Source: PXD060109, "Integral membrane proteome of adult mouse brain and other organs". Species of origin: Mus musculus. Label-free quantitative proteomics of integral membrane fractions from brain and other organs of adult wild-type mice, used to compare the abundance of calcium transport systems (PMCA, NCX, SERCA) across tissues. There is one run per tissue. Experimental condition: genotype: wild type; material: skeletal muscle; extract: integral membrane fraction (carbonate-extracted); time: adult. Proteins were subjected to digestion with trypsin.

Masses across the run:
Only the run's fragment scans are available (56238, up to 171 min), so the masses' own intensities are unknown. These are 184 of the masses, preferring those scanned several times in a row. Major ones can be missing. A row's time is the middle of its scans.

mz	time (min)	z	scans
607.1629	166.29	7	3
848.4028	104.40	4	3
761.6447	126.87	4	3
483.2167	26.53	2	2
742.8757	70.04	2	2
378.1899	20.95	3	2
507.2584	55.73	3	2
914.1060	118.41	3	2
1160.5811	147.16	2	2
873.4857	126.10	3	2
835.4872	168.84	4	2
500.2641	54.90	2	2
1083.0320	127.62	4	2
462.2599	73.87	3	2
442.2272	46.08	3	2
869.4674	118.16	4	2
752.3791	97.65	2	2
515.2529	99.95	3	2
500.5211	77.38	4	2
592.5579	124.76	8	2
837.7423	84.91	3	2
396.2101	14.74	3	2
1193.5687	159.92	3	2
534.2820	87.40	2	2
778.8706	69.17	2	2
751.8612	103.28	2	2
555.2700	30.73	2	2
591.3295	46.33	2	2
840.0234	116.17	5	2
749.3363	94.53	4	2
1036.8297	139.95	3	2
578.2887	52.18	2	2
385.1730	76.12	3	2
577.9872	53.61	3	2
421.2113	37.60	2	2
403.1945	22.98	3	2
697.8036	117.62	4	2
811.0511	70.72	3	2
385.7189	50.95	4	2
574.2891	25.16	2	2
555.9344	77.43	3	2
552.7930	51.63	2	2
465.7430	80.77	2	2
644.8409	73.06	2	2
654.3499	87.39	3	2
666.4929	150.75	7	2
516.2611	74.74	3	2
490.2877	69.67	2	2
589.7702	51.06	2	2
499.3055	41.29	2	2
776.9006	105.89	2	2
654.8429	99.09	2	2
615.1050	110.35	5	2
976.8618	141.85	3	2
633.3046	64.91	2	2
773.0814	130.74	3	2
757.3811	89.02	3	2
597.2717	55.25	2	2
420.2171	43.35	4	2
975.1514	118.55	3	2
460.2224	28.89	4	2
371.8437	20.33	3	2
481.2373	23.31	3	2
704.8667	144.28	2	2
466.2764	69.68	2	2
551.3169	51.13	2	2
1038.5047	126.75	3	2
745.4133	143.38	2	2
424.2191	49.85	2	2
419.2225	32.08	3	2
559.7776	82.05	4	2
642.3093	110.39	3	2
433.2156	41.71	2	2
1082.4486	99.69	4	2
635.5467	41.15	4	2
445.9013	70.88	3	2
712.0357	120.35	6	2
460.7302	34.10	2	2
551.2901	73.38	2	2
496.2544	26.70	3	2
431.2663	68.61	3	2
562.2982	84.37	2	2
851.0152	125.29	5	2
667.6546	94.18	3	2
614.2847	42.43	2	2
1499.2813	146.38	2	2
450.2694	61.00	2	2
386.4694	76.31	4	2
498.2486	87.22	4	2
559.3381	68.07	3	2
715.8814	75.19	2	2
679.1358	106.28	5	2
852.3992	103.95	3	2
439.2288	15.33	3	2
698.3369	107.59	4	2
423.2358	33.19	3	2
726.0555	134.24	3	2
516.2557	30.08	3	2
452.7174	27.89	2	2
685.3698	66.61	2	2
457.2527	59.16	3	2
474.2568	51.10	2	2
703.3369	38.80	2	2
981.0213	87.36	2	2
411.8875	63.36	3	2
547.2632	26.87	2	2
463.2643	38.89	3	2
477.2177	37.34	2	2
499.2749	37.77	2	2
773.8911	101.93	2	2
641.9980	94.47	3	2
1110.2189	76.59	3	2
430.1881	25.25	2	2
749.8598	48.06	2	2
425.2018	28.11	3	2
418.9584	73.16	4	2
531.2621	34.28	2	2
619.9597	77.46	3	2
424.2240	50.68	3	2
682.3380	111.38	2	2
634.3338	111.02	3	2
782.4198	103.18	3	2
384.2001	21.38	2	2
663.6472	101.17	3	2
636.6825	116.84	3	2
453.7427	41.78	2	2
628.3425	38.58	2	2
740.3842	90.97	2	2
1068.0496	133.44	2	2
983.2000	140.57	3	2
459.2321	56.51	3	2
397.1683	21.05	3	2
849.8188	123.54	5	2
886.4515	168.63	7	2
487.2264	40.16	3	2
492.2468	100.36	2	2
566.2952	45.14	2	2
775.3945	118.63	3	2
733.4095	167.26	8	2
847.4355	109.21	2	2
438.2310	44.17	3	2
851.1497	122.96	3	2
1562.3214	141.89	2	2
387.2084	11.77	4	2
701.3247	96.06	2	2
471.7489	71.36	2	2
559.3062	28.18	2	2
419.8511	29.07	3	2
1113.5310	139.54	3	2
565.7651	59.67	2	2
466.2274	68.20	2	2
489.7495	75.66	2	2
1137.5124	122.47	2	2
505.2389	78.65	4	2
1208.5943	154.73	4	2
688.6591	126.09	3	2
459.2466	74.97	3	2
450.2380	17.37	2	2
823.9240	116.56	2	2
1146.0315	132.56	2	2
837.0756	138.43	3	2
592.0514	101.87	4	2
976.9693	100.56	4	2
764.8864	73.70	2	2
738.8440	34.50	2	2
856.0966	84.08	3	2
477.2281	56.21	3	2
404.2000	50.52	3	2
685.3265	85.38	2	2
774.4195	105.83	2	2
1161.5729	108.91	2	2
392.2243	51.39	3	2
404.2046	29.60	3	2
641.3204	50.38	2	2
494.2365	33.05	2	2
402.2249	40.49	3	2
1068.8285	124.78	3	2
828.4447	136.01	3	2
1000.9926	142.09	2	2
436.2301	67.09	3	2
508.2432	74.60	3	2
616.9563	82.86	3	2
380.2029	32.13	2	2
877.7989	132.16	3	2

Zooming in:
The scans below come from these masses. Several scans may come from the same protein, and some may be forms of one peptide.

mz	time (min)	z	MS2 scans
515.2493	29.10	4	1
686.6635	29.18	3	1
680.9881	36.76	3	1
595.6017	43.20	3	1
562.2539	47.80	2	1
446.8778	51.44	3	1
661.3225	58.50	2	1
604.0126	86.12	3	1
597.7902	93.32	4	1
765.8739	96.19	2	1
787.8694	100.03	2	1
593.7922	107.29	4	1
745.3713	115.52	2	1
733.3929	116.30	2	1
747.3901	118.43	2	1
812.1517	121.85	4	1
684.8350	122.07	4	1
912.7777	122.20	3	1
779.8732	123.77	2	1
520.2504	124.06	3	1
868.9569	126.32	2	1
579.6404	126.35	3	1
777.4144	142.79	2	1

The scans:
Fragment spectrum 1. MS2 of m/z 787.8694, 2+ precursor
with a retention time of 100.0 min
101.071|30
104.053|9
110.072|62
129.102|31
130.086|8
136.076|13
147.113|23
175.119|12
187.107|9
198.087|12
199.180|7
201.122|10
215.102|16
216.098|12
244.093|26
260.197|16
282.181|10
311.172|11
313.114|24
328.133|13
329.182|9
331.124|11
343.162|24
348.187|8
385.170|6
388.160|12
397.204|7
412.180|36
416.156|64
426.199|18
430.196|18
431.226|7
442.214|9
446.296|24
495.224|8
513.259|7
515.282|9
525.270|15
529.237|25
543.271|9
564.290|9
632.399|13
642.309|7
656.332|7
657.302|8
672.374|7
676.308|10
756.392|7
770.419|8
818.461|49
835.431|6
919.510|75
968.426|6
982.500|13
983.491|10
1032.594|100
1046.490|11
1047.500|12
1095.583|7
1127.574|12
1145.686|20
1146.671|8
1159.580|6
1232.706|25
Peptide matches:
1. (+27.99)-SYHIFYQIM(+15.99)SNK (confidence 65%)
2. S(+27.99)YHIFYQIM(+15.99)SNK (confidence 20%)
Localization is not certain.
Source protein: Myosin-4 (Myh4, Q5SX39) (or a close relative)
Fragment assignments, taking the likeliest candidate: 416.156 [b(3)]; 110.072 [Imm-H]; 129.102 [y(1)-H2O]; 101.071 [Imm-Q]; 529.237 [b(4)]; 147.113 [y(1)]; 136.076 [Imm-Y]; 982.500 [y(8)-CH4SO]; 388.160 [a(3)]; 1047.500 [y(8) 13C]; 1046.490 [y(8)]; 676.308 [b(5)]; 104.053 [Imm-M]; 130.086 [y(1)-NH3]; 348.187 [y(3)]; 495.224 [y(4)]; 1095.583 [y(9)-CH4SO]; 431.226 [y(4)-CH4SO]; 1159.580 [y(9)]; 835.431 [y(7)-CH4SO]

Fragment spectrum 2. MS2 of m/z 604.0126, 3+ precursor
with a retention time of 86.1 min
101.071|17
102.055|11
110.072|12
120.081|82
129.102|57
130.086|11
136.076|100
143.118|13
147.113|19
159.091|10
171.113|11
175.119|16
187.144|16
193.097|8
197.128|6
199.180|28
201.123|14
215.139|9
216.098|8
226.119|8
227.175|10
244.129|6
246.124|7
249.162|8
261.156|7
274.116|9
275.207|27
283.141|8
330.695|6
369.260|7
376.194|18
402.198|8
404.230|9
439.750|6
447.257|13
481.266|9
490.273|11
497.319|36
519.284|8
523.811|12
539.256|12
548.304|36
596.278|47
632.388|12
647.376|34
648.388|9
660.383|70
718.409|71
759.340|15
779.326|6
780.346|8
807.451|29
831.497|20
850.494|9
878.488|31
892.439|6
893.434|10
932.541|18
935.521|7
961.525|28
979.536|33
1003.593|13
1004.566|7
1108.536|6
Peptide matches:
1. RVIQYFATIAVTGDKK (confidence 99%)
Source protein: Myosin-4 (Myh4, Q5SX39) (or a close relative)
Fragment assignments: 136.076 [Imm-Y]; 120.081 [b(2)-NH3(2+)]; 718.409 [y(7)]; 660.383 [b(5)]; 129.102 [y(1)-H2O]; 497.319 [b(4)]; 548.304 [y(5)]; 647.376 [y(6)]; 979.536 [b(8)]; 878.488 [b(7)]; 807.451 [b(6)]; 961.525 [b(8)-H2O]; 275.207 [y(2)]; 831.497 [y(8)]; 147.113 [y(1)]; 932.541 [y(9)]; 101.071 [Imm-Q]; 187.144 [int(TI-CO)]; 201.123 [int(VT)]; 143.118 [int(AV-CO)]; 447.257 [y(4)]; 632.388 [a(5)]; 171.113 [int(AV)]; 130.086 [y(1)-NH3]; 490.273 [b(8)(2+)]; 481.266 [b(8)-H2O(2+)]; 850.494 [a(7)]; 215.139 [int(TI)]; 404.230 [b(6)(2+)]; 402.198 [int(TGDK)]; 249.162 [b(4)(2+)]; 369.260 [b(3)]; 330.695 [b(5)(2+)]; 244.129 [int(DK)]; 439.750 [b(7)(2+)]; 197.128 [int(TI-H2O)]

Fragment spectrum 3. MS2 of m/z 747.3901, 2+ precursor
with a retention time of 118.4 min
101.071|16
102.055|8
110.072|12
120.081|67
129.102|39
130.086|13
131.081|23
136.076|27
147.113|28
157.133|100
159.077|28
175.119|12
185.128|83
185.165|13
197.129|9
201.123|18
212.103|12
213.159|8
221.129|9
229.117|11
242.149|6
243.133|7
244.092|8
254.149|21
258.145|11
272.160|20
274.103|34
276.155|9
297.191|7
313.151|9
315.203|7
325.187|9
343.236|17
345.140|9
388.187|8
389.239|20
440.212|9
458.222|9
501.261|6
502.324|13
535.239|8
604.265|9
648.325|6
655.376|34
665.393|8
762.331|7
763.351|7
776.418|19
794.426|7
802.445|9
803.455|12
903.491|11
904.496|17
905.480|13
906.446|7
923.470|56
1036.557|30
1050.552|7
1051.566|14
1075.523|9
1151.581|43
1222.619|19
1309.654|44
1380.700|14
Peptide matches:
1. LASADIET(+27.99)YLLEK (confidence 90%)
Source protein: Myosin-4 (Myh4, Q5SX39) (or a close relative)
Fragment assignments: 157.133 [a(2)]; 185.128 [b(2)]; 923.470 [y(7)]; 1309.654 [y(11)]; 1151.581 [y(9)]; 129.102 [y(1)-H2O]; 274.103 [int(SAD)]; 1036.557 [y(8)]; 159.077 [int(AS)]; 147.113 [y(1)]; 136.076 [Imm-Y]; 131.081 [int(AS-CO)]; 254.149 [b(3)-H2O]; 272.160 [b(3)]; 389.239 [y(3)]; 1222.619 [y(10)]; 776.418 [y(6)-H2O]; 201.123 [int(DI-CO)]; 1380.700 [y(12)]; 502.324 [y(4)]; 130.086 [y(1)-NH3]; 258.145 [y(2)-H2O]; 229.117 [int(DI)]; 458.222 [b(5)]; 325.187 [b(4)-H2O]; 440.212 [b(5)-H2O]; 345.140 [int(ASAD)]; 276.155 [y(2)]; 535.239 [int(IET(+27.99)Y)]; 102.055 [Imm-E]; 665.393 [y(5)]; 243.133 [int(IE)]; 794.426 [y(6)]; 906.446 [y(7)-NH3]

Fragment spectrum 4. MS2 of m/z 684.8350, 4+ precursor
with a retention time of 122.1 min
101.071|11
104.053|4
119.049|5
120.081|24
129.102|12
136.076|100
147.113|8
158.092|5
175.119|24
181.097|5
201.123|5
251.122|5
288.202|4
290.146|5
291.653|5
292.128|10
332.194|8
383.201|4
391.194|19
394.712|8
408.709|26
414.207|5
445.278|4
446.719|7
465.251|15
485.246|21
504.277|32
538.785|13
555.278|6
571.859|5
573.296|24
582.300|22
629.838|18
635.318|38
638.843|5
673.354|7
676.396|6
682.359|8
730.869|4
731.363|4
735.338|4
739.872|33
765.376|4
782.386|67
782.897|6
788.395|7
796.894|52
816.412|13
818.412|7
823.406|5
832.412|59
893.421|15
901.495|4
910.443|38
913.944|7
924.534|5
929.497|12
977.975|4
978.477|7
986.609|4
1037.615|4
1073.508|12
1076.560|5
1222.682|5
Peptide matches:
1. RQEAPPHIFSISDNAYQFMLTDR (confidence 99%)
Source protein: Myosin-4 (Myh4, Q5SX39) (or a close relative)
Fragment assignments: 136.076 [Imm-Y]; 782.386 [y(6)]; 832.412 [b(15)(2+)]; 796.894 [b(14)(2+)]; 635.318 [y(5)]; 910.443 [y(7)]; 739.872 [b(13)(2+)]; 504.277 [y(4)]; 408.709 [b(7)(2+)]; 175.119 [y(1)]; 120.081 [Imm-F]; 573.296 [b(10)-H2O(2+)]; 582.300 [b(5)]; 485.246 [b(4)]; 391.194 [y(3)]; 629.838 [b(11)-H2O(2+)]; 465.251 [b(8)(2+)]; 893.421 [y(7)-NH3]; 538.785 [b(9)(2+)]; 816.412 [b(7)]; 1073.508 [y(8)]; 929.497 [b(8)]; 101.071 [Imm-Q]; 292.128 [int(YQ)]; 682.359 [b(12)(2+)]; 446.719 [y(7)-H2O(2+)]; 673.354 [b(12)-H2O(2+)]; 913.944 [b(16)(2+)]; 978.477 [b(17)(2+) 13C]; 555.278 [b(15)(3+)]; 1076.560 [b(9)]; 638.843 [b(11)(2+)]; 414.207 [b(3)]; 158.092 [y(1)-NH3]; 823.406 [b(15)-H2O(2+)]; 290.146 [y(2)]; 291.653 [b(5)(2+)]; 201.123 [int(SI)]; 977.975 [b(17)(2+)]; 731.363 [b(13)-NH3(2+)]; 730.869 [b(13)-H2O(2+)]; 901.495 [a(8)]; 104.053 [Imm-M]

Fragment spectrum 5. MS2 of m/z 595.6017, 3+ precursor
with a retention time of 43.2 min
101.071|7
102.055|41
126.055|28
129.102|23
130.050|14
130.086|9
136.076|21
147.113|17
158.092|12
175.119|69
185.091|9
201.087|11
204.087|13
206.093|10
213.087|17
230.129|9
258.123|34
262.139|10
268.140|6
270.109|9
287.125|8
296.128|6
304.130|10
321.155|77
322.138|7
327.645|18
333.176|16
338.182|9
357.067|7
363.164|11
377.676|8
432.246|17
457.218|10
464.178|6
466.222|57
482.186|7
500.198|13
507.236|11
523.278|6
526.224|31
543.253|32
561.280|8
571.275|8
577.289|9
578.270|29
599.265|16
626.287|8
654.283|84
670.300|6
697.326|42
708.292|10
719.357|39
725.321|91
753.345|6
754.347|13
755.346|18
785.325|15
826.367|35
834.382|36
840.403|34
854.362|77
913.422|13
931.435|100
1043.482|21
Peptide matches:
1. (-17.03)-QREEQAEPDGTEVADK (confidence 99%)
Source protein: Myosin-4 (Myh4, Q5SX39) (or a close relative)
Fragment assignments: 931.435 [y(9)]; 725.321 [b(6)]; 654.283 [b(5)]; 854.362 [b(7)]; 466.222 [y(9)(2+)]; 697.326 [a(6)]; 102.055 [Imm-E]; 719.357 [y(7)]; 834.382 [y(8)]; 826.367 [a(7)]; 543.253 [int(REEQ)]; 526.224 [b(4)]; 129.102 [y(1)-H2O]; 327.645 [b(5)(2+)]; 147.113 [y(1)]; 432.246 [y(4)]; 213.087 [int(PD)]; 333.176 [y(3)]; 599.265 [int(PDGTEV)]; 500.198 [int(PDGTE)]; 913.422 [y(9)-H2O]; 363.164 [b(6)(2+)]; 201.087 [int(AE)]; 708.292 [b(6)-NH3]; 457.218 [y(9)-H2O(2+)]; 262.139 [y(2)]; 130.086 [y(1)-NH3]; 270.109 [int(PDG)]; 185.091 [int(PD-CO)]; 626.287 [a(5)]; 101.071 [Imm-Q]; 268.140 [b(2)]

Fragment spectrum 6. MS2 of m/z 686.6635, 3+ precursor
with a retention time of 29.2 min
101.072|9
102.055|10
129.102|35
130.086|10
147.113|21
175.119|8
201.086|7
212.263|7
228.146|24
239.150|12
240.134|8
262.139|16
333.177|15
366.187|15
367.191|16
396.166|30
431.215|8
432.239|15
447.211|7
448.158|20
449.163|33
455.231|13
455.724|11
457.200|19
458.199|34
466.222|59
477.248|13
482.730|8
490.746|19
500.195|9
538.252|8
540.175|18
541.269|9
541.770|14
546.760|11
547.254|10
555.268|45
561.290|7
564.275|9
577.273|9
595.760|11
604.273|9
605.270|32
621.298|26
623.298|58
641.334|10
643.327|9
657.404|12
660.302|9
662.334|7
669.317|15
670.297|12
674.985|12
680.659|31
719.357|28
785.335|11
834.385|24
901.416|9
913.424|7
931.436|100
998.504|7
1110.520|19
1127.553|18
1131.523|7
Against scan 5, the neutral mass is about 273.19 Da heavier. Shared peaks include that scan's y(1), y(2), y(3), y(4), y(7), y(8), y(9) and y(9)(2+). Shifted by that mass: scan 5's b(6) to 998.504 (b(8) here), b(7) to 1127.553 (b(9) here).
Peptide matches:
1. QKQREEQAEPDGTEVADK (confidence 99%)
Source protein: Myosin-4 (Myh4, Q5SX39) (or a close relative)
Fragment assignments: 931.436 [y(9)]; 466.222 [y(9)(2+)]; 555.268 [b(9)-H2O(2+)]; 129.102 [y(1)-H2O]; 680.659 [precursor-H2O(3+)]; 719.357 [y(7)]; 834.385 [y(8)]; 147.113 [y(1)]; 1110.520 [b(9)-NH3]; 490.746 [b(8)-H2O(2+)]; 1127.553 [b(9)]; 262.139 [y(2)]; 333.177 [y(3)]; 432.239 [y(4)]; 455.231 [b(7)-H2O(2+)]; 239.150 [b(2)-H2O]; 455.724 [b(7)-NH3(2+)]; 102.055 [Imm-E]; 130.086 [y(1)-NH3]; 101.072 [a(1)]; 901.416 [y(16)(2+)]; 500.195 [int(PDGTE)]; 564.275 [b(9)(2+)]; 240.134 [b(2)-NH3]; 998.504 [b(8)]; 913.424 [y(9)-H2O]; 662.334 [y(6)]; 561.290 [y(5)]; 201.086 [int(AE)]; 1131.523 [y(11)]

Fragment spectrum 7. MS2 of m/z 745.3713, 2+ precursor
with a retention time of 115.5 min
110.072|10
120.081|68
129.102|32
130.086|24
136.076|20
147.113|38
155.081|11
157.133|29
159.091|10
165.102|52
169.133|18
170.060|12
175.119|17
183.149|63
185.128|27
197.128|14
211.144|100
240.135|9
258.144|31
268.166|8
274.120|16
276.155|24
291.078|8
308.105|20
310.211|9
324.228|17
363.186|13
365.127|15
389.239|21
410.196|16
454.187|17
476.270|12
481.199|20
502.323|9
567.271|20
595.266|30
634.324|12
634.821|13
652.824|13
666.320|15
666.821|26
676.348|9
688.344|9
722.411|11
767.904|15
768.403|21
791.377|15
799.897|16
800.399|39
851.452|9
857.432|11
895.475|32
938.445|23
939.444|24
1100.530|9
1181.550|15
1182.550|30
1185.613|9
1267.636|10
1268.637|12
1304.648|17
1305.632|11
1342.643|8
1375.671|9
Compared with scan 3, the neutral mass is about 4.04 Da lighter. Shared peaks include scan 3's b(2), y(1), y(2), y(3) and y(4).
Peptide matches:
1. LASADIETYLLEK with an aluminium ion in place of three protons (+23.958 Da); the site is not settled (confidence 90%)
Source protein: Myosin-4 (Myh4, Q5SX39) (or a close relative)
Fragment assignments: 147.113 [y(1)]; 129.102 [y(1)-H2O]; 895.475 [y(7)]; 258.144 [y(2)-H2O]; 595.266 [b(6)]; 157.133 [a(2)]; 185.128 [b(2)]; 276.155 [y(2)]; 130.086 [y(1)-NH3]; 389.239 [y(3)]; 136.076 [Imm-Y]; 567.271 [a(6)]; 502.323 [y(4)]

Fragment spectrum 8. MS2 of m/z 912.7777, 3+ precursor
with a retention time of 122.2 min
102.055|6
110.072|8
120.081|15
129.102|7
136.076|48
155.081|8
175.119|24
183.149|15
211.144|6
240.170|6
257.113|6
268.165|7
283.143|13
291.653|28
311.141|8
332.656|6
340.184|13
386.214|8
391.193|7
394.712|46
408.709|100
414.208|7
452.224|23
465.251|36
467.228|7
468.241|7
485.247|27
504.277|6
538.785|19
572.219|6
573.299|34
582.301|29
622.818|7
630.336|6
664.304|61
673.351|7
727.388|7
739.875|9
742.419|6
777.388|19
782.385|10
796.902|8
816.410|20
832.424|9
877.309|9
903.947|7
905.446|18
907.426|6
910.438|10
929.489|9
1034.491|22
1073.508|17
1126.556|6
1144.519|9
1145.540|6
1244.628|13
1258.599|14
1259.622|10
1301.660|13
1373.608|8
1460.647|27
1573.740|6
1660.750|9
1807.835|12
The same neutral mass as scan 4, in a different charge state and at about the same time. Recurring here: scan 4's b(14)(2+), b(15)(2+), y(1), y(3), y(4), y(6), y(7) and y(8).
Peptide matches:
1. RQEAPPHIFSISDNAYQFMLTDR (confidence 99%)
Source protein: Myosin-4 (Myh4, Q5SX39) (or a close relative)
Fragment assignments: 408.709 [b(7)(2+)]; 136.076 [Imm-Y]; 465.251 [b(8)(2+)]; 573.299 [b(10)-H2O(2+)]; 582.301 [b(5)]; 291.653 [b(5)(2+)]; 1460.647 [y(12)]; 485.247 [b(4)]; 175.119 [y(1)]; 816.410 [b(7)]; 538.785 [b(9)(2+)]; 1073.508 [y(8)]; 120.081 [Imm-F]; 1258.599 [y(10)]; 283.143 [b(5)-NH3(2+)]; 340.184 [b(6)(2+)]; 1807.835 [y(15)]; 910.438 [y(7)]; 782.385 [y(6)]; 1660.750 [y(14)]; 739.875 [b(13)(2+)]; 832.424 [b(15)(2+)]; 929.489 [b(8)]; 386.214 [a(3)]; 796.902 [b(14)(2+)]; 110.072 [Imm-H]; 1373.608 [y(11)]; 467.228 [b(4)-H2O]; 391.193 [y(3)]; 414.208 [b(3)]; 673.351 [b(12)-H2O(2+)]; 102.055 [Imm-E]; 1126.556 [y(19)(2+)]; 1573.740 [y(13)]; 630.336 [b(11)-NH3(2+)]; 504.277 [y(4)]

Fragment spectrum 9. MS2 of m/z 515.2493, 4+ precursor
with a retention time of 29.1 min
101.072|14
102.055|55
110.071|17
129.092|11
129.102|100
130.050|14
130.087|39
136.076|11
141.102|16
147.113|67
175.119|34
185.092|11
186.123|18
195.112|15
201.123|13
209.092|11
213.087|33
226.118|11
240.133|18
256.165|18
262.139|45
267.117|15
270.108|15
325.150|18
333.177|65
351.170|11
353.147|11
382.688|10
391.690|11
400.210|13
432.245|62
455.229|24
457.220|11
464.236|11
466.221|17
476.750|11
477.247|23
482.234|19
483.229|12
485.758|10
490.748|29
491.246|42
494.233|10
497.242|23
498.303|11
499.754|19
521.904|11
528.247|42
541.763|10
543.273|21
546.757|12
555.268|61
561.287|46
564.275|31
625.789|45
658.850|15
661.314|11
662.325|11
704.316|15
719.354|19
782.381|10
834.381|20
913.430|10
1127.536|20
The same neutral mass as scan 6, in a different charge state and at about the same time. The peaks in common include scan 6's y(1), y(2), y(3), y(4), y(5), y(7), y(8) and y(9)(2+).
Peptide matches:
1. QKQREEQAEPDGTEVADK (confidence 99%)
Source protein: Myosin-4 (Myh4, Q5SX39) (or a close relative)
Fragment assignments: 129.102 [y(1)-H2O]; 147.113 [y(1)]; 333.177 [y(3)]; 432.245 [y(4)]; 555.268 [b(9)-H2O(2+)]; 102.055 [Imm-E]; 561.287 [y(5)]; 262.139 [y(2)]; 491.246 [b(8)-NH3(2+)]; 130.087 [y(1)-NH3]; 213.087 [int(PD)]; 564.275 [b(9)(2+)]; 490.748 [b(8)-H2O(2+)]; 455.229 [b(7)-H2O(2+)]; 543.273 [y(5)-H2O]; 1127.536 [b(9)]; 834.381 [y(8)]; 499.754 [b(8)(2+)]; 719.354 [y(7)]; 240.133 [b(2)-NH3]; 466.221 [y(9)(2+)]; 270.108 [int(PDG)]; 101.072 [a(1)]; 400.210 [b(6)(2+)]; 185.092 [int(PD-CO)]; 457.220 [y(9)-H2O(2+)]; 391.690 [b(6)-NH3(2+)]; 464.236 [b(7)(2+)]; 661.314 [b(11)-H2O(2+)]; 782.381 [b(6)-NH3]; 913.430 [y(9)-H2O]

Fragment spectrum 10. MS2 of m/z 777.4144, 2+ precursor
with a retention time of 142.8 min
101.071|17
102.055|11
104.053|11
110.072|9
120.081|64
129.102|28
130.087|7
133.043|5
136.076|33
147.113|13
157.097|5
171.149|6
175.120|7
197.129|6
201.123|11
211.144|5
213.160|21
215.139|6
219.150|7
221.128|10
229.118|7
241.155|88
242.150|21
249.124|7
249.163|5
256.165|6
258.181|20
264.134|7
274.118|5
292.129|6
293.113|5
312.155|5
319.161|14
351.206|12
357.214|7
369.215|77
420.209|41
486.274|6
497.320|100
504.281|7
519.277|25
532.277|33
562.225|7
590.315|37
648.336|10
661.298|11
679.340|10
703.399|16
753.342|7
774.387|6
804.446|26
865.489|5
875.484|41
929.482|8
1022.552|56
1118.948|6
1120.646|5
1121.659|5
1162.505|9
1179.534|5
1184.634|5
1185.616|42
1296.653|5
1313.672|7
Peptide matches:
1. (+27.99)-VIQYFATIAVTGDK (confidence 80%)
Source protein: Myosin-4 (Myh4, Q5SX39) (or a close relative), if the peptide is right
Fragment assignments: 241.155 [b(2)]; 369.215 [b(3)]; 120.081 [Imm-F]; 1022.552 [y(10)]; 1185.616 [y(11)]; 420.209 [y(4)]; 875.484 [y(9)]; 590.315 [y(6)]; 532.277 [b(4)]; 136.076 [Imm-Y]; 129.102 [y(1)-H2O]; 804.446 [y(8)]; 519.277 [y(5)]; 242.150 [int(IQ)]; 213.160 [a(2)]; 101.071 [Imm-Q]; 703.399 [y(7)]; 319.161 [y(3)]; 147.113 [y(1)]; 351.206 [b(3)-H2O]; 201.123 [int(VT)]; 648.336 [y(12)-H2O(2+)]; 679.340 [b(5)]; 504.281 [a(4)]; 130.087 [y(1)-NH3]; 357.214 [int(ATIA)]; 264.134 [int(QY-CO)]; 1313.672 [y(12)]; 197.129 [int(TI-H2O)]; 292.129 [int(QY)]; 215.139 [int(TI)]; 1296.653 [y(12)-NH3]

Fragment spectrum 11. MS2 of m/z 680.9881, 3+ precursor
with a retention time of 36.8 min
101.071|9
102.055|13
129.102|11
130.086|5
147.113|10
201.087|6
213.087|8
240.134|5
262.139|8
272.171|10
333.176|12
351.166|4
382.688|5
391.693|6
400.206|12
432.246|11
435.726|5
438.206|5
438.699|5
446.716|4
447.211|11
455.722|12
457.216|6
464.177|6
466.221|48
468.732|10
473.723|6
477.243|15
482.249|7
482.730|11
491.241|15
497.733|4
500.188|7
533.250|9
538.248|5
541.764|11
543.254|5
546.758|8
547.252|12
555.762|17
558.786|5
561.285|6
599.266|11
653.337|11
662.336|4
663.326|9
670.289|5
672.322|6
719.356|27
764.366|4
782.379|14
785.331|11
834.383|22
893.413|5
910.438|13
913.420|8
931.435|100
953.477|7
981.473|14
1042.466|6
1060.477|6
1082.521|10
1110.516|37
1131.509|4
Compared with scan 9, this peptide measures about 17.03 Da lighter. Shared peaks include that scan's y(1), y(2), y(3), y(4), y(5), y(7), y(8) and y(9)(2+). Moved by the same mass, divided by the ion's charge: that scan's b(6)(2+) to 391.693, b(7)(2+) to 455.722, b(8)(2+) to 491.241, b(9) to 1110.516, b(9)(2+) to 555.762.
Peptide matches:
1. (-17.03)-QKQREEQAEPDGTEVADK (confidence 99%)
Source protein: Myosin-4 (Myh4, Q5SX39) (or a close relative)
Fragment assignments: 931.435 [y(9)]; 466.221 [y(9)(2+)]; 1110.516 [b(9)]; 719.356 [y(7)]; 834.383 [y(8)]; 555.762 [b(9)(2+)]; 491.241 [b(8)(2+)]; 981.473 [b(8)]; 782.379 [b(6)]; 102.055 [Imm-E]; 910.438 [b(7)]; 547.252 [b(9)-NH3(2+)]; 455.722 [b(7)(2+)]; 333.176 [y(3)]; 653.337 [b(5)]; 482.730 [b(8)-NH3(2+)]; 129.102 [y(1)-H2O]; 432.246 [y(4)]; 599.266 [int(PDGTEV)]; 447.211 [b(7)-NH3(2+)]; 147.113 [y(1)]; 1082.521 [a(9)]; 101.071 [Imm-Q]; 262.139 [y(2)]; 913.420 [y(9)-H2O]; 546.758 [b(9)-H2O(2+)]; 213.087 [int(PD)]; 953.477 [a(8)]; 1060.477 [y(10)]; 1042.466 [y(10)-H2O]; 561.285 [y(5)]; 457.216 [y(9)-H2O(2+)]; 201.087 [int(AE)]; 391.693 [b(6)(2+)]; 240.134 [b(2)]; 382.688 [b(6)-H2O(2+)]; 893.413 [b(7)-NH3]; 543.254 [int(QREE)]; 130.086 [y(1)-NH3]; 351.166 [b(3)-NH3]; 1131.509 [y(11)]; 764.366 [b(6)-H2O]; 446.716 [b(7)-H2O(2+)]; 662.336 [y(6)]

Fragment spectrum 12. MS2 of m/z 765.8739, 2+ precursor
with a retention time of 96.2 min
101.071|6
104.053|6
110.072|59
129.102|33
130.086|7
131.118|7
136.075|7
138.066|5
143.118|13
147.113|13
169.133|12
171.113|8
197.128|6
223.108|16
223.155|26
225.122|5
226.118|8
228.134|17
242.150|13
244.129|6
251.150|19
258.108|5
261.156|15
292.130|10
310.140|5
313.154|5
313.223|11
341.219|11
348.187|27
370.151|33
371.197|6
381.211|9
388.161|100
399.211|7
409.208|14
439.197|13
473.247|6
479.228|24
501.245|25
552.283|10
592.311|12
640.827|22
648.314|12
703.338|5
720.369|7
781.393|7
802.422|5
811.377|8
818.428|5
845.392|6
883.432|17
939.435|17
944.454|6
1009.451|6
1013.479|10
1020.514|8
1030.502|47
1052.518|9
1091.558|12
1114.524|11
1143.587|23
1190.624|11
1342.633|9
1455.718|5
Peptide matches:
1. SYHIFYQIMSNK (confidence 99%)
Source protein: Myosin-4 (Myh4, Q5SX39) (or a close relative)
Fragment assignments: 388.161 [b(3)]; 110.072 [Imm-H]; 1030.502 [y(8)]; 129.102 [y(1)-H2O]; 370.151 [b(3)-H2O]; 348.187 [y(3)]; 223.155 [int(HI-CO)]; 501.245 [b(4)]; 479.228 [y(4)]; 1143.587 [y(9)]; 640.827 [y(10)(2+)]; 251.150 [int(HI)]; 939.435 [b(7)]; 883.432 [y(7)]; 223.108 [a(2)]; 261.156 [y(2)]; 439.197 [int(FYQ)]; 147.113 [y(1)]; 242.150 [int(QI)]; 592.311 [y(5)]; 648.314 [b(5)]; 552.283 [int(IFYQ)]; 292.130 [int(YQ)]; 1013.479 [y(8)-NH3]; 1052.518 [b(8)]; 811.377 [b(6)]; 136.075 [Imm-Y]; 720.369 [y(6)]; 130.086 [y(1)-NH3]; 101.071 [Imm-Q]; 104.053 [Imm-M]; 473.247 [a(4)]; 244.129 [y(2)-NH3]; 703.338 [y(6)-NH3]

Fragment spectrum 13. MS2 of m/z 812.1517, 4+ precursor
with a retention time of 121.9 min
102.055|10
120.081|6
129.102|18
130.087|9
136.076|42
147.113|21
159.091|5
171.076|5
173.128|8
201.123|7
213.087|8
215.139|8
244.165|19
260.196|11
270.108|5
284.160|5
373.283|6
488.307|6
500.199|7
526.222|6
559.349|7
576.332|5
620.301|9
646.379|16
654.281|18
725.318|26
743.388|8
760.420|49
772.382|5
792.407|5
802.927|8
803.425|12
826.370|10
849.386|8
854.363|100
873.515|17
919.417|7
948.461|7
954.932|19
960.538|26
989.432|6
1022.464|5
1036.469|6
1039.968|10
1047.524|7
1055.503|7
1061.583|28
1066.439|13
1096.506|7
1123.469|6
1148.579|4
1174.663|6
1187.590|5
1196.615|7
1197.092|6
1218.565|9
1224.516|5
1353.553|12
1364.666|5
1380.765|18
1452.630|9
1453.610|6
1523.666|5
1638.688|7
Compared with scan 5, this peptide measures about 1460.79 Da heavier. Recurring here: scan 5's b(4), b(5), b(6), b(7) and y(1). Shifted by that mass, divided by the ion's charge: that scan's y(9)(2+) to 1196.615 (y(23)(2+) here).
Peptide matches:
1. (-17.03)-QREEQAEPDGTEVADKAAYLTSLNSADLLK (confidence 99%)
Source protein: Myosin-4 (Myh4, Q5SX39)
Fragment assignments: 854.363 [b(7)]; 760.420 [y(7)]; 136.076 [Imm-Y]; 1061.583 [y(10)]; 725.318 [b(6)]; 960.538 [y(9)]; 147.113 [y(1)]; 954.932 [b(18)(2+)]; 129.102 [y(1)-H2O]; 654.281 [b(5)]; 873.515 [y(8)]; 646.379 [y(6)]; 1066.439 [b(9)]; 1353.553 [b(12)]; 260.196 [y(2)]; 102.055 [Imm-E]; 826.370 [a(7)]; 1452.630 [b(13)]; 130.087 [y(1)-NH3]; 173.128 [int(SL-CO)]; 743.388 [y(7)-NH3]; 215.139 [int(LT)]; 213.087 [int(PD)]; 919.417 [b(17)(2+)]; 559.349 [y(5)]; 201.123 [int(SL)]; 1638.688 [b(15)]; 1196.615 [y(23)(2+)]; 500.199 [int(PDGTE)]; 373.283 [y(3)]; 1036.469 [b(19)(2+)]; 488.307 [y(4)]; 1123.469 [b(10)]; 1174.663 [y(11)]; 526.222 [b(4)]; 1523.666 [b(14)]; 270.108 [int(PDG)]; 1187.590 [y(23)-H2O(2+)]; 1224.516 [b(11)]

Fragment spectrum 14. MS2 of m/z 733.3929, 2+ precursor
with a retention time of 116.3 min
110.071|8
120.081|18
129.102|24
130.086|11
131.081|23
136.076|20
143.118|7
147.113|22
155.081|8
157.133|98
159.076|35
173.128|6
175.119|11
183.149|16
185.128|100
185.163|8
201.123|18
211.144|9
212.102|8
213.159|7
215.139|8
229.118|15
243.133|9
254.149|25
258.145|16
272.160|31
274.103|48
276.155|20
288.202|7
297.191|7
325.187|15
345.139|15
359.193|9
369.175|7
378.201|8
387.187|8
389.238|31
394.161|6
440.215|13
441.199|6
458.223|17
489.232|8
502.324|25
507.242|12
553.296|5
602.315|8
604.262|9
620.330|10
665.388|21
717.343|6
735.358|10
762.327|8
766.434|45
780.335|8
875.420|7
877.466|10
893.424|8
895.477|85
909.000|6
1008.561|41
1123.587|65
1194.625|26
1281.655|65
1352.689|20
Relative to scan 7, this peptide measures about 23.96 Da lighter. Recurring here: that scan's b(2), y(1), y(2), y(3), y(4) and y(7).
Peptide matches:
1. LASADIETYLLEK (confidence 99%)
Source protein: Myosin-4 (Myh4, Q5SX39) (or a close relative)
Fragment assignments: 185.128 [b(2)]; 157.133 [a(2)]; 895.477 [y(7)]; 1281.655 [y(11)]; 1123.587 [y(9)]; 274.103 [int(SAD)]; 766.434 [y(6)]; 1008.561 [y(8)]; 159.076 [int(AS)]; 389.238 [y(3)]; 272.160 [b(3)]; 1194.625 [y(10)]; 502.324 [y(4)]; 254.149 [b(3)-H2O]; 129.102 [y(1)-H2O]; 131.081 [int(AS-CO)]; 147.113 [y(1)]; 665.388 [y(5)]; 276.155 [y(2)]; 1352.689 [y(12)]; 136.076 [Imm-Y]; 201.123 [int(DI-CO)]; 458.223 [b(5)]; 258.145 [y(2)-H2O]; 345.139 [int(ASAD)]; 229.118 [int(DI)]; 325.187 [b(4)-H2O]; 440.215 [b(5)-H2O]; 507.242 [int(IETY)]; 130.086 [y(1)-NH3]; 877.466 [y(7)-H2O]; 243.133 [int(IE)]; 215.139 [int(IE-CO)]; 387.187 [int(SADI)]; 378.201 [int(TYL)]; 394.161 [int(ETY)]; 553.296 [b(6)-H2O]

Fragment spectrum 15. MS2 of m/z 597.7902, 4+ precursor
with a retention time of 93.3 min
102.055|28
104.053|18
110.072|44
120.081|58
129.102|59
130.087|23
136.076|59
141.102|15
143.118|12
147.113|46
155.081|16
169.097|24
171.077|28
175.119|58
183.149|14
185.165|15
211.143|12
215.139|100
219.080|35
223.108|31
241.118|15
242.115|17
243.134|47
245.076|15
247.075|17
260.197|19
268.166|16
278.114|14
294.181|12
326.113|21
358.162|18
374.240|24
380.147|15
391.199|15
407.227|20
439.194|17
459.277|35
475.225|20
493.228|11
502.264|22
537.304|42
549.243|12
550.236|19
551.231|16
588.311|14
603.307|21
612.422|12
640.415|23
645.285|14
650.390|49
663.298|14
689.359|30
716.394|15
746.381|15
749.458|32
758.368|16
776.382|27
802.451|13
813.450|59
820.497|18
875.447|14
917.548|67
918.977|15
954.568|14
Peptide matches:
1. IEDMAM(+15.99)M(+15.99)THLHEPAVLYNLK (confidence 45%)
2. IEDM(+15.99)AM(+15.99)MTHLHEPAVLYNLK (confidence 25%)
3. IEDM(+15.99)AMM(+15.99)THLHEPAVLYNLK (confidence 25%)
Localization is not certain.
Source protein: Myosin-4 (Myh4, Q5SX39) (or a close relative)
Fragment assignments, taking the likeliest candidate: 215.139 [a(2)]; 917.548 [y(8)]; 129.102 [y(1)-H2O]; 136.076 [Imm-Y]; 650.390 [y(5)]; 243.134 [b(2)]; 147.113 [y(1)]; 110.072 [Imm-H]; 537.304 [y(4)]; 459.277 [y(8)(2+)]; 749.458 [y(6)]; 102.055 [Imm-E]; 374.240 [y(3)]; 130.087 [y(1)-NH3]; 260.197 [y(2)]; 820.497 [y(7)]; 104.053 [Imm-M]; 358.162 [b(3)]; 268.166 [int(PAV)]; 391.199 [int(LYN)]

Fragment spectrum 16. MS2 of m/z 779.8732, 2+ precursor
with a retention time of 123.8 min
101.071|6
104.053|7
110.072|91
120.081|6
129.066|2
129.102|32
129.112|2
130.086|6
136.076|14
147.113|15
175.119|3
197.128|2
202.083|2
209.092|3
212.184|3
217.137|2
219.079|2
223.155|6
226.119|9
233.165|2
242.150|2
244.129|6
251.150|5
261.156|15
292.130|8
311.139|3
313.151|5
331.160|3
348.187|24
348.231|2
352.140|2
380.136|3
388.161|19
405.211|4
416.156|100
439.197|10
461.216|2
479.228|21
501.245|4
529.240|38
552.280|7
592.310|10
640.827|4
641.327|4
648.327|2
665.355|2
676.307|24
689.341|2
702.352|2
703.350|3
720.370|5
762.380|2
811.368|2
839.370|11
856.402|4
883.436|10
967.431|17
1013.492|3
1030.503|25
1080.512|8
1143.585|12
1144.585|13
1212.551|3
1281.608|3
Compared with scan 12, this peptide measures about 28.00 Da heavier. The peaks in common include that scan's y(3), y(4), y(5), y(6), y(7), y(8), y(9) and y(10)(2+). Shifted by that mass: scan 12's b(3) to 416.156, b(4) to 529.240, b(5) to 676.307, b(6) to 839.370, b(7) to 967.431.
Peptide matches:
1. (+27.99)-SYHIFYQIMSNK (confidence 85%)
Source protein: Myosin-4 (Myh4, Q5SX39) (or a close relative)
Fragment assignments: 416.156 [b(3)]; 110.072 [Imm-H]; 529.240 [b(4)]; 129.102 [y(1)-H2O]; 1030.503 [y(8)]; 676.307 [b(5)]; 348.187 [y(3)]; 479.228 [y(4)]; 388.161 [a(3)]; 967.431 [b(7)]; 261.156 [y(2)]; 147.113 [y(1)]; 136.076 [Imm-Y]; 1144.585 [y(9) 13C]; 1143.585 [y(9)]; 839.370 [b(6)]; 883.436 [y(7)]; 439.197 [int(FYQ)]; 592.310 [y(5)]; 1080.512 [b(8)]; 292.130 [int(YQ)]; 104.053 [Imm-M]; 552.280 [int(IFYQ)]; 120.081 [Imm-F]; 244.129 [y(2)-NH3]; 101.071 [Imm-Q]; 130.086 [y(1)-NH3]; 223.155 [int(HI-CO)]; 720.370 [y(6)]; 251.150 [int(HI)]; 405.211 [int(YQI)]; 501.245 [a(4)]; 641.327 [y(10)(2+) 13C]; 640.827 [y(10)(2+)]; 703.350 [y(6)-NH3]; 331.160 [y(3)-NH3]; 311.139 [int(FY)]; 461.216 [y(4)-H2O]; 219.079 [int(MS)]; 242.150 [int(QI)]; 202.083 [int(SN)]

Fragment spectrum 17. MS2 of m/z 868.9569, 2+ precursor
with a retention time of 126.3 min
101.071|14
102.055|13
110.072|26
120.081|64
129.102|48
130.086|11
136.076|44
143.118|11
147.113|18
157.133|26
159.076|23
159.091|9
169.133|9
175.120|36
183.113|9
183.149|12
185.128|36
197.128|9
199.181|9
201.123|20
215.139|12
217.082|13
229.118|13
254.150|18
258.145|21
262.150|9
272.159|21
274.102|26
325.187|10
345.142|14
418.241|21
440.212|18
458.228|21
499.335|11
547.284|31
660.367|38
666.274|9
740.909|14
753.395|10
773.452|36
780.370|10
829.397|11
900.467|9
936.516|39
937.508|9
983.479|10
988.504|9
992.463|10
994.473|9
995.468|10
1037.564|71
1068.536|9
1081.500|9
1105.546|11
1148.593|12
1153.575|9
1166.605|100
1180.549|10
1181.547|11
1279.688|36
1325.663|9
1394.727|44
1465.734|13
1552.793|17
Relative to scan 3, this peptide measures about 243.13 Da heavier. The peaks in common include that scan's b(2), b(3) and b(5). Moved by the same mass: that scan's y(6) to 1037.564 (y(8) here), y(7) to 1166.605 (y(9) here), y(8) to 1279.688 (y(10) here), y(9) to 1394.727 (y(11) here), y(11) to 1552.793 (y(13) here).
Peptide matches:
1. LASADIETYLLEK(+27.99)SR (confidence 90%)
Source protein: Myosin-4 (Myh4, Q5SX39) (or a close relative)
Fragment assignments: 1166.605 [y(9)]; 1037.564 [y(8)]; 136.076 [Imm-Y]; 1394.727 [y(11)]; 936.516 [y(7)]; 660.367 [y(5)]; 175.120 [y(1)]; 185.128 [b(2)]; 1279.688 [y(10)]; 773.452 [y(6)]; 547.284 [y(4)]; 274.102 [int(SAD)]; 157.133 [a(2)]; 159.076 [int(AS)]; 418.241 [y(3)]; 272.159 [b(3)]; 458.228 [b(5)]; 201.123 [int(DI-CO)]; 440.212 [b(5)-H2O]; 254.150 [b(3)-H2O]; 1552.793 [y(13)]; 345.142 [int(ASAD)]; 102.055 [Imm-E]; 229.118 [int(DI)]; 1148.593 [y(9)-H2O]; 325.187 [b(4)-H2O]; 262.150 [y(2)]

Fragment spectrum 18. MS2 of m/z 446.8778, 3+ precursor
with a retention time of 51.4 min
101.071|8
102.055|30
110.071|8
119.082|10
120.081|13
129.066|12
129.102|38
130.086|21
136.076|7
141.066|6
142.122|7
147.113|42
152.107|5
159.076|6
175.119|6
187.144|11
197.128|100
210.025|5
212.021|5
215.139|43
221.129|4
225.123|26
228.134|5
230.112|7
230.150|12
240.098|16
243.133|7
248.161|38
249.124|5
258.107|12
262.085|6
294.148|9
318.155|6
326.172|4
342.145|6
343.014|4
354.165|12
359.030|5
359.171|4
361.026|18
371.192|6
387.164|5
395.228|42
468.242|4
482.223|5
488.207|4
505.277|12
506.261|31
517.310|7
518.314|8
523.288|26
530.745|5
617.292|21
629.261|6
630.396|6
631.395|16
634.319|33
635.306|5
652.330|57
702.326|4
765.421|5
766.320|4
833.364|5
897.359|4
Peptide matches:
1. LTGAVMHYGN(+0.98)M(+15.99)K (confidence 95%)
Source protein: Myosin-4 (Myh4, Q5SX39) (or a close relative)
Fragment assignments: 197.128 [b(2)-H2O]; 215.139 [b(2)]; 147.113 [y(1)]; 129.102 [y(1)-H2O]; 130.086 [y(1)-NH3]; 230.150 [y(2)-CH4SO]; 187.144 [a(2)]; 294.148 [y(2)]; 110.071 [Imm-H]; 230.112 [int(TGA)]; 136.076 [Imm-Y]; 629.261 [y(5)]; 833.364 [y(7)-CH4SO]; 228.134 [int(GAV)]; 897.359 [y(7)]; 766.320 [y(6)]; 702.326 [y(6)-CH4SO]

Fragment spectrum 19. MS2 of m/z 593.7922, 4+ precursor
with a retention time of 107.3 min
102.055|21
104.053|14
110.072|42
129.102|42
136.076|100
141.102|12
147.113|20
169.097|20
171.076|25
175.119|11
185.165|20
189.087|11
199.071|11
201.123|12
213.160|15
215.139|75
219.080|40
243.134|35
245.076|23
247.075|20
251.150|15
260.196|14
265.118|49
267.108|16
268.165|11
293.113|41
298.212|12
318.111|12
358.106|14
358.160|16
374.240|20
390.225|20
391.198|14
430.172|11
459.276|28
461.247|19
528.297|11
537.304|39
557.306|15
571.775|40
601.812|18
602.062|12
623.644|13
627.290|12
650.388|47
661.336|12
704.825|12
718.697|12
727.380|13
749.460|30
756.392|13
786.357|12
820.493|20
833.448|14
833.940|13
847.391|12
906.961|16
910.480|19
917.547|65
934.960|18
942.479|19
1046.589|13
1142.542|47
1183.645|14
Peptide matches:
1. IEDMAM(+15.99)MTHLHEPAVLYNLK (confidence 80%)
2. IEDMAMM(+15.99)THLHEPAVLYNLK (confidence 15%)
Localization is not certain.
Source protein: Myosin-4 (Myh4, Q5SX39) (or a close relative)
Fragment assignments, taking the likeliest candidate: 136.076 [Imm-Y]; 215.139 [a(2)]; 917.547 [y(8)]; 650.388 [y(5)]; 110.072 [Imm-H]; 129.102 [y(1)-H2O]; 219.080 [int(AM(+15.99))]; 537.304 [y(4)]; 243.134 [b(2)]; 749.460 [y(6)]; 459.276 [y(8)(2+)]; 245.076 [int(ED)]; 102.055 [Imm-E]; 185.165 [int(VL-CO)]; 247.075 [int(DM)]; 169.097 [int(PA)]; 374.240 [y(3)]; 820.493 [y(7)]; 147.113 [y(1)]; 910.480 [y(16)-CH4SO(2+)]; 942.479 [y(16)(2+)]; 267.108 [int(HE)]; 358.160 [b(3)]; 906.961 [y(15)(2+)]; 213.160 [int(VL)]; 251.150 [int(HL)]; 833.448 [y(14)(2+)]; 391.198 [int(LYN)]; 104.053 [Imm-M]; 260.196 [y(2)]; 1183.645 [y(10)]; 1046.589 [y(9)]; 141.102 [int(PA-CO)]; 318.111 [int(DMA)]; 268.165 [int(PAV)]

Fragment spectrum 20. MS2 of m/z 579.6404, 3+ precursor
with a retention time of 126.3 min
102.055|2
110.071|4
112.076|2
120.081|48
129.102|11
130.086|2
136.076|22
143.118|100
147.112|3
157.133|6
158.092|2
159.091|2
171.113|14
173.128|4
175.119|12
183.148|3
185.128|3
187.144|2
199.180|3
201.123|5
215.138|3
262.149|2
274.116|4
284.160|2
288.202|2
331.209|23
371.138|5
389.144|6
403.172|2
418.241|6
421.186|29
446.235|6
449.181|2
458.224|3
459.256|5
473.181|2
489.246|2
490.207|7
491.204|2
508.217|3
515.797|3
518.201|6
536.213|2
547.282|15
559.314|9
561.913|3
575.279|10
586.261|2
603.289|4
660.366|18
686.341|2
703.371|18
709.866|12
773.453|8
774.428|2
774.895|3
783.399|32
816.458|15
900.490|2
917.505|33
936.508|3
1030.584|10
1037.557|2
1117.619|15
Same neutral mass as scan 17, in a different charge state and at about the same time. The peaks in common include scan 17's y(1), y(2), y(3), y(4), y(5), y(6), y(7) and y(8).
Peptide matches:
1. LASADIETYLLEK(+27.99)SR (confidence 85%)
Source protein: Myosin-4 (Myh4, Q5SX39) (or a close relative)
Fragment assignments: 783.399 [b(8)-H2O]; 136.076 [Imm-Y]; 660.366 [y(5)]; 547.282 [y(4)]; 175.119 [y(1)]; 773.453 [y(6)]; 418.241 [y(3)]; 157.133 [a(2)]; 458.224 [b(5)]; 185.128 [b(2)]; 936.508 [y(7)]; 102.055 [Imm-E]; 262.149 [y(2)]; 158.092 [y(1)-NH3]; 1037.557 [y(8)]

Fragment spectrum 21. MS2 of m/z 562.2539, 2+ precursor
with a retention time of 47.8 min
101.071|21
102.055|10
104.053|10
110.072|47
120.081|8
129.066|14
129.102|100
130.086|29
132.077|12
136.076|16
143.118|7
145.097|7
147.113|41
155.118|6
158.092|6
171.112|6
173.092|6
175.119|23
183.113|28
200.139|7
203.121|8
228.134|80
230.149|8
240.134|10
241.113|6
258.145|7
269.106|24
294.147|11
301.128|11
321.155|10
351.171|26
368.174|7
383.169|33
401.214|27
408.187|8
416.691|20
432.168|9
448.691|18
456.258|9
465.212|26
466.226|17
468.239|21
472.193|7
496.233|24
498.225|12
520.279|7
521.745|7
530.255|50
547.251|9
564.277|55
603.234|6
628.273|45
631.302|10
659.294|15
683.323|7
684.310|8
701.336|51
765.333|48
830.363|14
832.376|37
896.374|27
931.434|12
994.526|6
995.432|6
Peptide matches:
1. GAVMHYGNM(+15.99)K (confidence 99%)
Source protein: Myosin-4 (Myh4, Q5SX39) (or a close relative)
Fragment assignments: 129.102 [y(1)-H2O]; 228.134 [b(3)]; 564.277 [y(5)-CH4SO]; 701.336 [y(6)-CH4SO]; 530.255 [precursor-CH4SO(2+)]; 765.333 [y(6)]; 110.072 [Imm-H]; 628.273 [y(5)]; 147.113 [y(1)]; 832.376 [y(7)-CH4SO]; 383.169 [y(6)(2+)]; 130.086 [y(1)-NH3]; 401.214 [y(4)-CH4SO]; 896.374 [y(7)]; 465.212 [y(4)]; 351.171 [y(6)-CH4SO(2+)]; 269.106 [int(MH)]; 496.233 [b(5)]; 101.071 [a(2)]; 468.239 [a(5)]; 416.691 [y(7)-CH4SO(2+)]; 448.691 [y(7)(2+)]; 466.226 [y(8)-CH4SO(2+)]; 136.076 [Imm-Y]; 659.294 [b(6)]; 830.363 [b(8)]; 129.066 [b(2)]; 498.225 [y(8)(2+)]; 294.147 [y(2)]; 301.128 [int(HY)]; 631.302 [a(6)]; 104.053 [Imm-M]; 432.168 [int(MHY)]; 230.149 [y(2)-CH4SO]; 408.187 [y(3)]; 143.118 [int(AV-CO)]; 368.174 [int(VMH)]; 200.139 [a(3)]; 472.193 [int(HYGN)]; 995.432 [y(8)]; 171.112 [int(AV)]; 241.113 [int(MH-CO)]

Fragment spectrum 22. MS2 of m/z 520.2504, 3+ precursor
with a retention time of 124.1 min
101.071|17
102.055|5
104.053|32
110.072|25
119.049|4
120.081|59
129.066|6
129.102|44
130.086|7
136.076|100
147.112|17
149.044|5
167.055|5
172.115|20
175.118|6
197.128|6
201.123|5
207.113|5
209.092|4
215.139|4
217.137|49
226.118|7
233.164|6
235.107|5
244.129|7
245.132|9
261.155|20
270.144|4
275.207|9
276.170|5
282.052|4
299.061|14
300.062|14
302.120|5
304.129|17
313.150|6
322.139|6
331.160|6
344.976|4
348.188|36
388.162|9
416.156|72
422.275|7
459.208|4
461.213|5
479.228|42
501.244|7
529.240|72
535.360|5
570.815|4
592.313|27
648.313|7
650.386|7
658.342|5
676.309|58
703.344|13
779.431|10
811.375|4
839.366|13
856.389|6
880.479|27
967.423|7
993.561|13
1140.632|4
The same neutral mass as scan 16, at another charge and at about the same time. The peaks in common include that scan's b(5), b(6), b(7), y(1), y(2), y(3), y(4) and y(5).
Peptide matches:
1. (+27.99)-SYHIFYQIMSNK (confidence 80%)
2. S(+27.99)YHIFYQIMSNK (confidence 5%)
Localization is not certain.
Source protein: Myosin-4 (Myh4, Q5SX39) (or a close relative)
Fragment assignments, taking the likeliest candidate: 136.076 [Imm-Y]; 416.156 [b(3)]; 529.240 [b(4)]; 120.081 [Imm-F]; 676.309 [b(5)]; 217.137 [int(IM-CO)]; 129.102 [y(1)-H2O]; 479.228 [y(4)]; 348.188 [y(3)]; 104.053 [Imm-M]; 592.313 [y(5)]; 110.072 [Imm-H]; 261.155 [y(2)]; 101.071 [Imm-Q]; 147.112 [y(1)]; 703.344 [y(6)-NH3]; 839.366 [b(6)]; 388.162 [a(3)]; 245.132 [int(IM)]; 501.244 [a(4)]; 130.086 [y(1)-NH3]; 244.129 [y(2)-NH3]; 967.423 [b(7)]; 648.313 [a(5)]; 331.160 [y(3)-NH3]; 461.213 [y(4)-H2O]; 811.375 [a(6)]

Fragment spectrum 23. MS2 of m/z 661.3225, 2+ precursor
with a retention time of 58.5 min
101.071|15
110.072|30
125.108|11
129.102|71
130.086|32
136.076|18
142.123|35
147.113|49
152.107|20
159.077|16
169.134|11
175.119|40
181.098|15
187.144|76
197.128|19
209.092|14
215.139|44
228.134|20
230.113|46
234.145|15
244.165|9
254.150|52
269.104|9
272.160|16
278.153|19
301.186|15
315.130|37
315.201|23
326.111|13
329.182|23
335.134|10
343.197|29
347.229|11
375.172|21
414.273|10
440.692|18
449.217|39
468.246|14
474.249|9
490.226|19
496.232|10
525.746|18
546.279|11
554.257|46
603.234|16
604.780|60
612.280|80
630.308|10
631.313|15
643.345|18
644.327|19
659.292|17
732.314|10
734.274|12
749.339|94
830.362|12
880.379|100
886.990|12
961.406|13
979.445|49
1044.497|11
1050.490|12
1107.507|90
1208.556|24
Relative to scan 18, the neutral mass is about 16.98 Da lighter. The peaks in common include scan 18's b(2) and y(1). Moved by the same mass: scan 18's y(5) to 612.280, y(6) to 749.339, y(7) to 880.379.
Peptide matches:
1. LTGAVMHYGNMK (confidence 99%)
Source protein: Myosin-4 (Myh4, Q5SX39) (or a close relative)
Fragment assignments: 880.379 [y(7)]; 749.339 [y(6)]; 1107.507 [y(10)]; 612.280 [y(5)]; 187.144 [a(2)]; 129.102 [y(1)-H2O]; 604.780 [y(11)(2+)]; 254.150 [b(3)-H2O]; 147.113 [y(1)]; 979.445 [y(8)]; 554.257 [y(10)(2+)]; 230.113 [int(TGA)]; 215.139 [b(2)]; 449.217 [y(4)]; 130.086 [y(1)-NH3]; 110.072 [Imm-H]; 343.197 [b(4)]; 1208.556 [y(11)]; 329.182 [int(TGAV)]; 315.201 [a(4)]; 375.172 [y(6)(2+)]; 228.134 [int(GAV)]; 197.128 [b(2)-H2O]; 490.226 [y(8)(2+)]; 278.153 [y(2)]; 136.076 [Imm-Y]; 525.746 [y(9)(2+)]; 440.692 [y(7)(2+)]; 272.160 [b(3)]; 159.077 [int(TG)]; 1050.490 [y(9)]; 1044.497 [b(10)]; 732.314 [y(6)-NH3]; 335.134 [int(YGN)]; 244.165 [a(3)]; 269.104 [int(MH)]

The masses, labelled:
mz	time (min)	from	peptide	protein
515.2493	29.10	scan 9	QKQREEQAEPDGTEVADK	Myh4 (or a close relative)
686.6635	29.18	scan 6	QKQREEQAEPDGTEVADK	Myh4 (or a close relative)
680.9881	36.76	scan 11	(-17.03)-QKQREEQAEPDGTEVADK	Myh4 (or a close relative)
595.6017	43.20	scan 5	(-17.03)-QREEQAEPDGTEVADK	Myh4 (or a close relative)
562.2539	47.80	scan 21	GAVMHYGNM(+15.99)K	Myh4 (or a close relative)
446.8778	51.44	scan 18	LTGAVMHYGN(+0.98)M(+15.99)K	Myh4 (or a close relative)
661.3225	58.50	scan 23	LTGAVMHYGNMK	Myh4 (or a close relative)
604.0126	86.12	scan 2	RVIQYFATIAVTGDKK	Myh4 (or a close relative)
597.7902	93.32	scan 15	IEDMAM(+15.99)M(+15.99)THLHEPAVLYNLK (site uncertain)	Myh4 (or a close relative)
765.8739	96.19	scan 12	SYHIFYQIMSNK	Myh4 (or a close relative)
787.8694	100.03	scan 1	(+27.99)-SYHIFYQIM(+15.99)SNK (site uncertain)	Myh4 (or a close relative)
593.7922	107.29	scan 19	IEDMAM(+15.99)MTHLHEPAVLYNLK (site uncertain)	Myh4 (or a close relative)
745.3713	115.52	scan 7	LASADIETYLLEK + an aluminium ion in place of three protons (+23.958 Da) (site open)	Myh4 (or a close relative)
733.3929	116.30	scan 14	LASADIETYLLEK	Myh4 (or a close relative)
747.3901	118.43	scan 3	LASADIET(+27.99)YLLEK	Myh4 (or a close relative)
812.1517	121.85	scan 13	(-17.03)-QREEQAEPDGTEVADKAAYLTSLNSADLLK	Myh4
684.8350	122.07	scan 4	RQEAPPHIFSISDNAYQFMLTDR	Myh4 (or a close relative)
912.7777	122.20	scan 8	RQEAPPHIFSISDNAYQFMLTDR	Myh4 (or a close relative)
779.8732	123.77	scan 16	(+27.99)-SYHIFYQIMSNK	Myh4 (or a close relative)
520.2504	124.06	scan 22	(+27.99)-SYHIFYQIMSNK (site uncertain)	Myh4 (or a close relative)
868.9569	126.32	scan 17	LASADIETYLLEK(+27.99)SR	Myh4 (or a close relative)
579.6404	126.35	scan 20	LASADIETYLLEK(+27.99)SR	Myh4 (or a close relative)
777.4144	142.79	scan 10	(+27.99)-VIQYFATIAVTGDK (uncertain)	Myh4 (or a close relative), if the peptide is right

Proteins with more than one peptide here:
- Scans 1, 2, 3, 4, 5, 6, 7, 8, 9, 11, 12, 13, 14, 15, 16, 17, 18, 19, 20, 21, 22 and 23: 11 peptides of Myosin-4 (Myh4, Q5SX39). These scans cover residues 88-107, 148-170, 191-206, 261-275, 285-296, 355-366 and 369-400 of its 1939 residues. 10 of the peptides could also come from a close relative. Scan 10 may belong here too.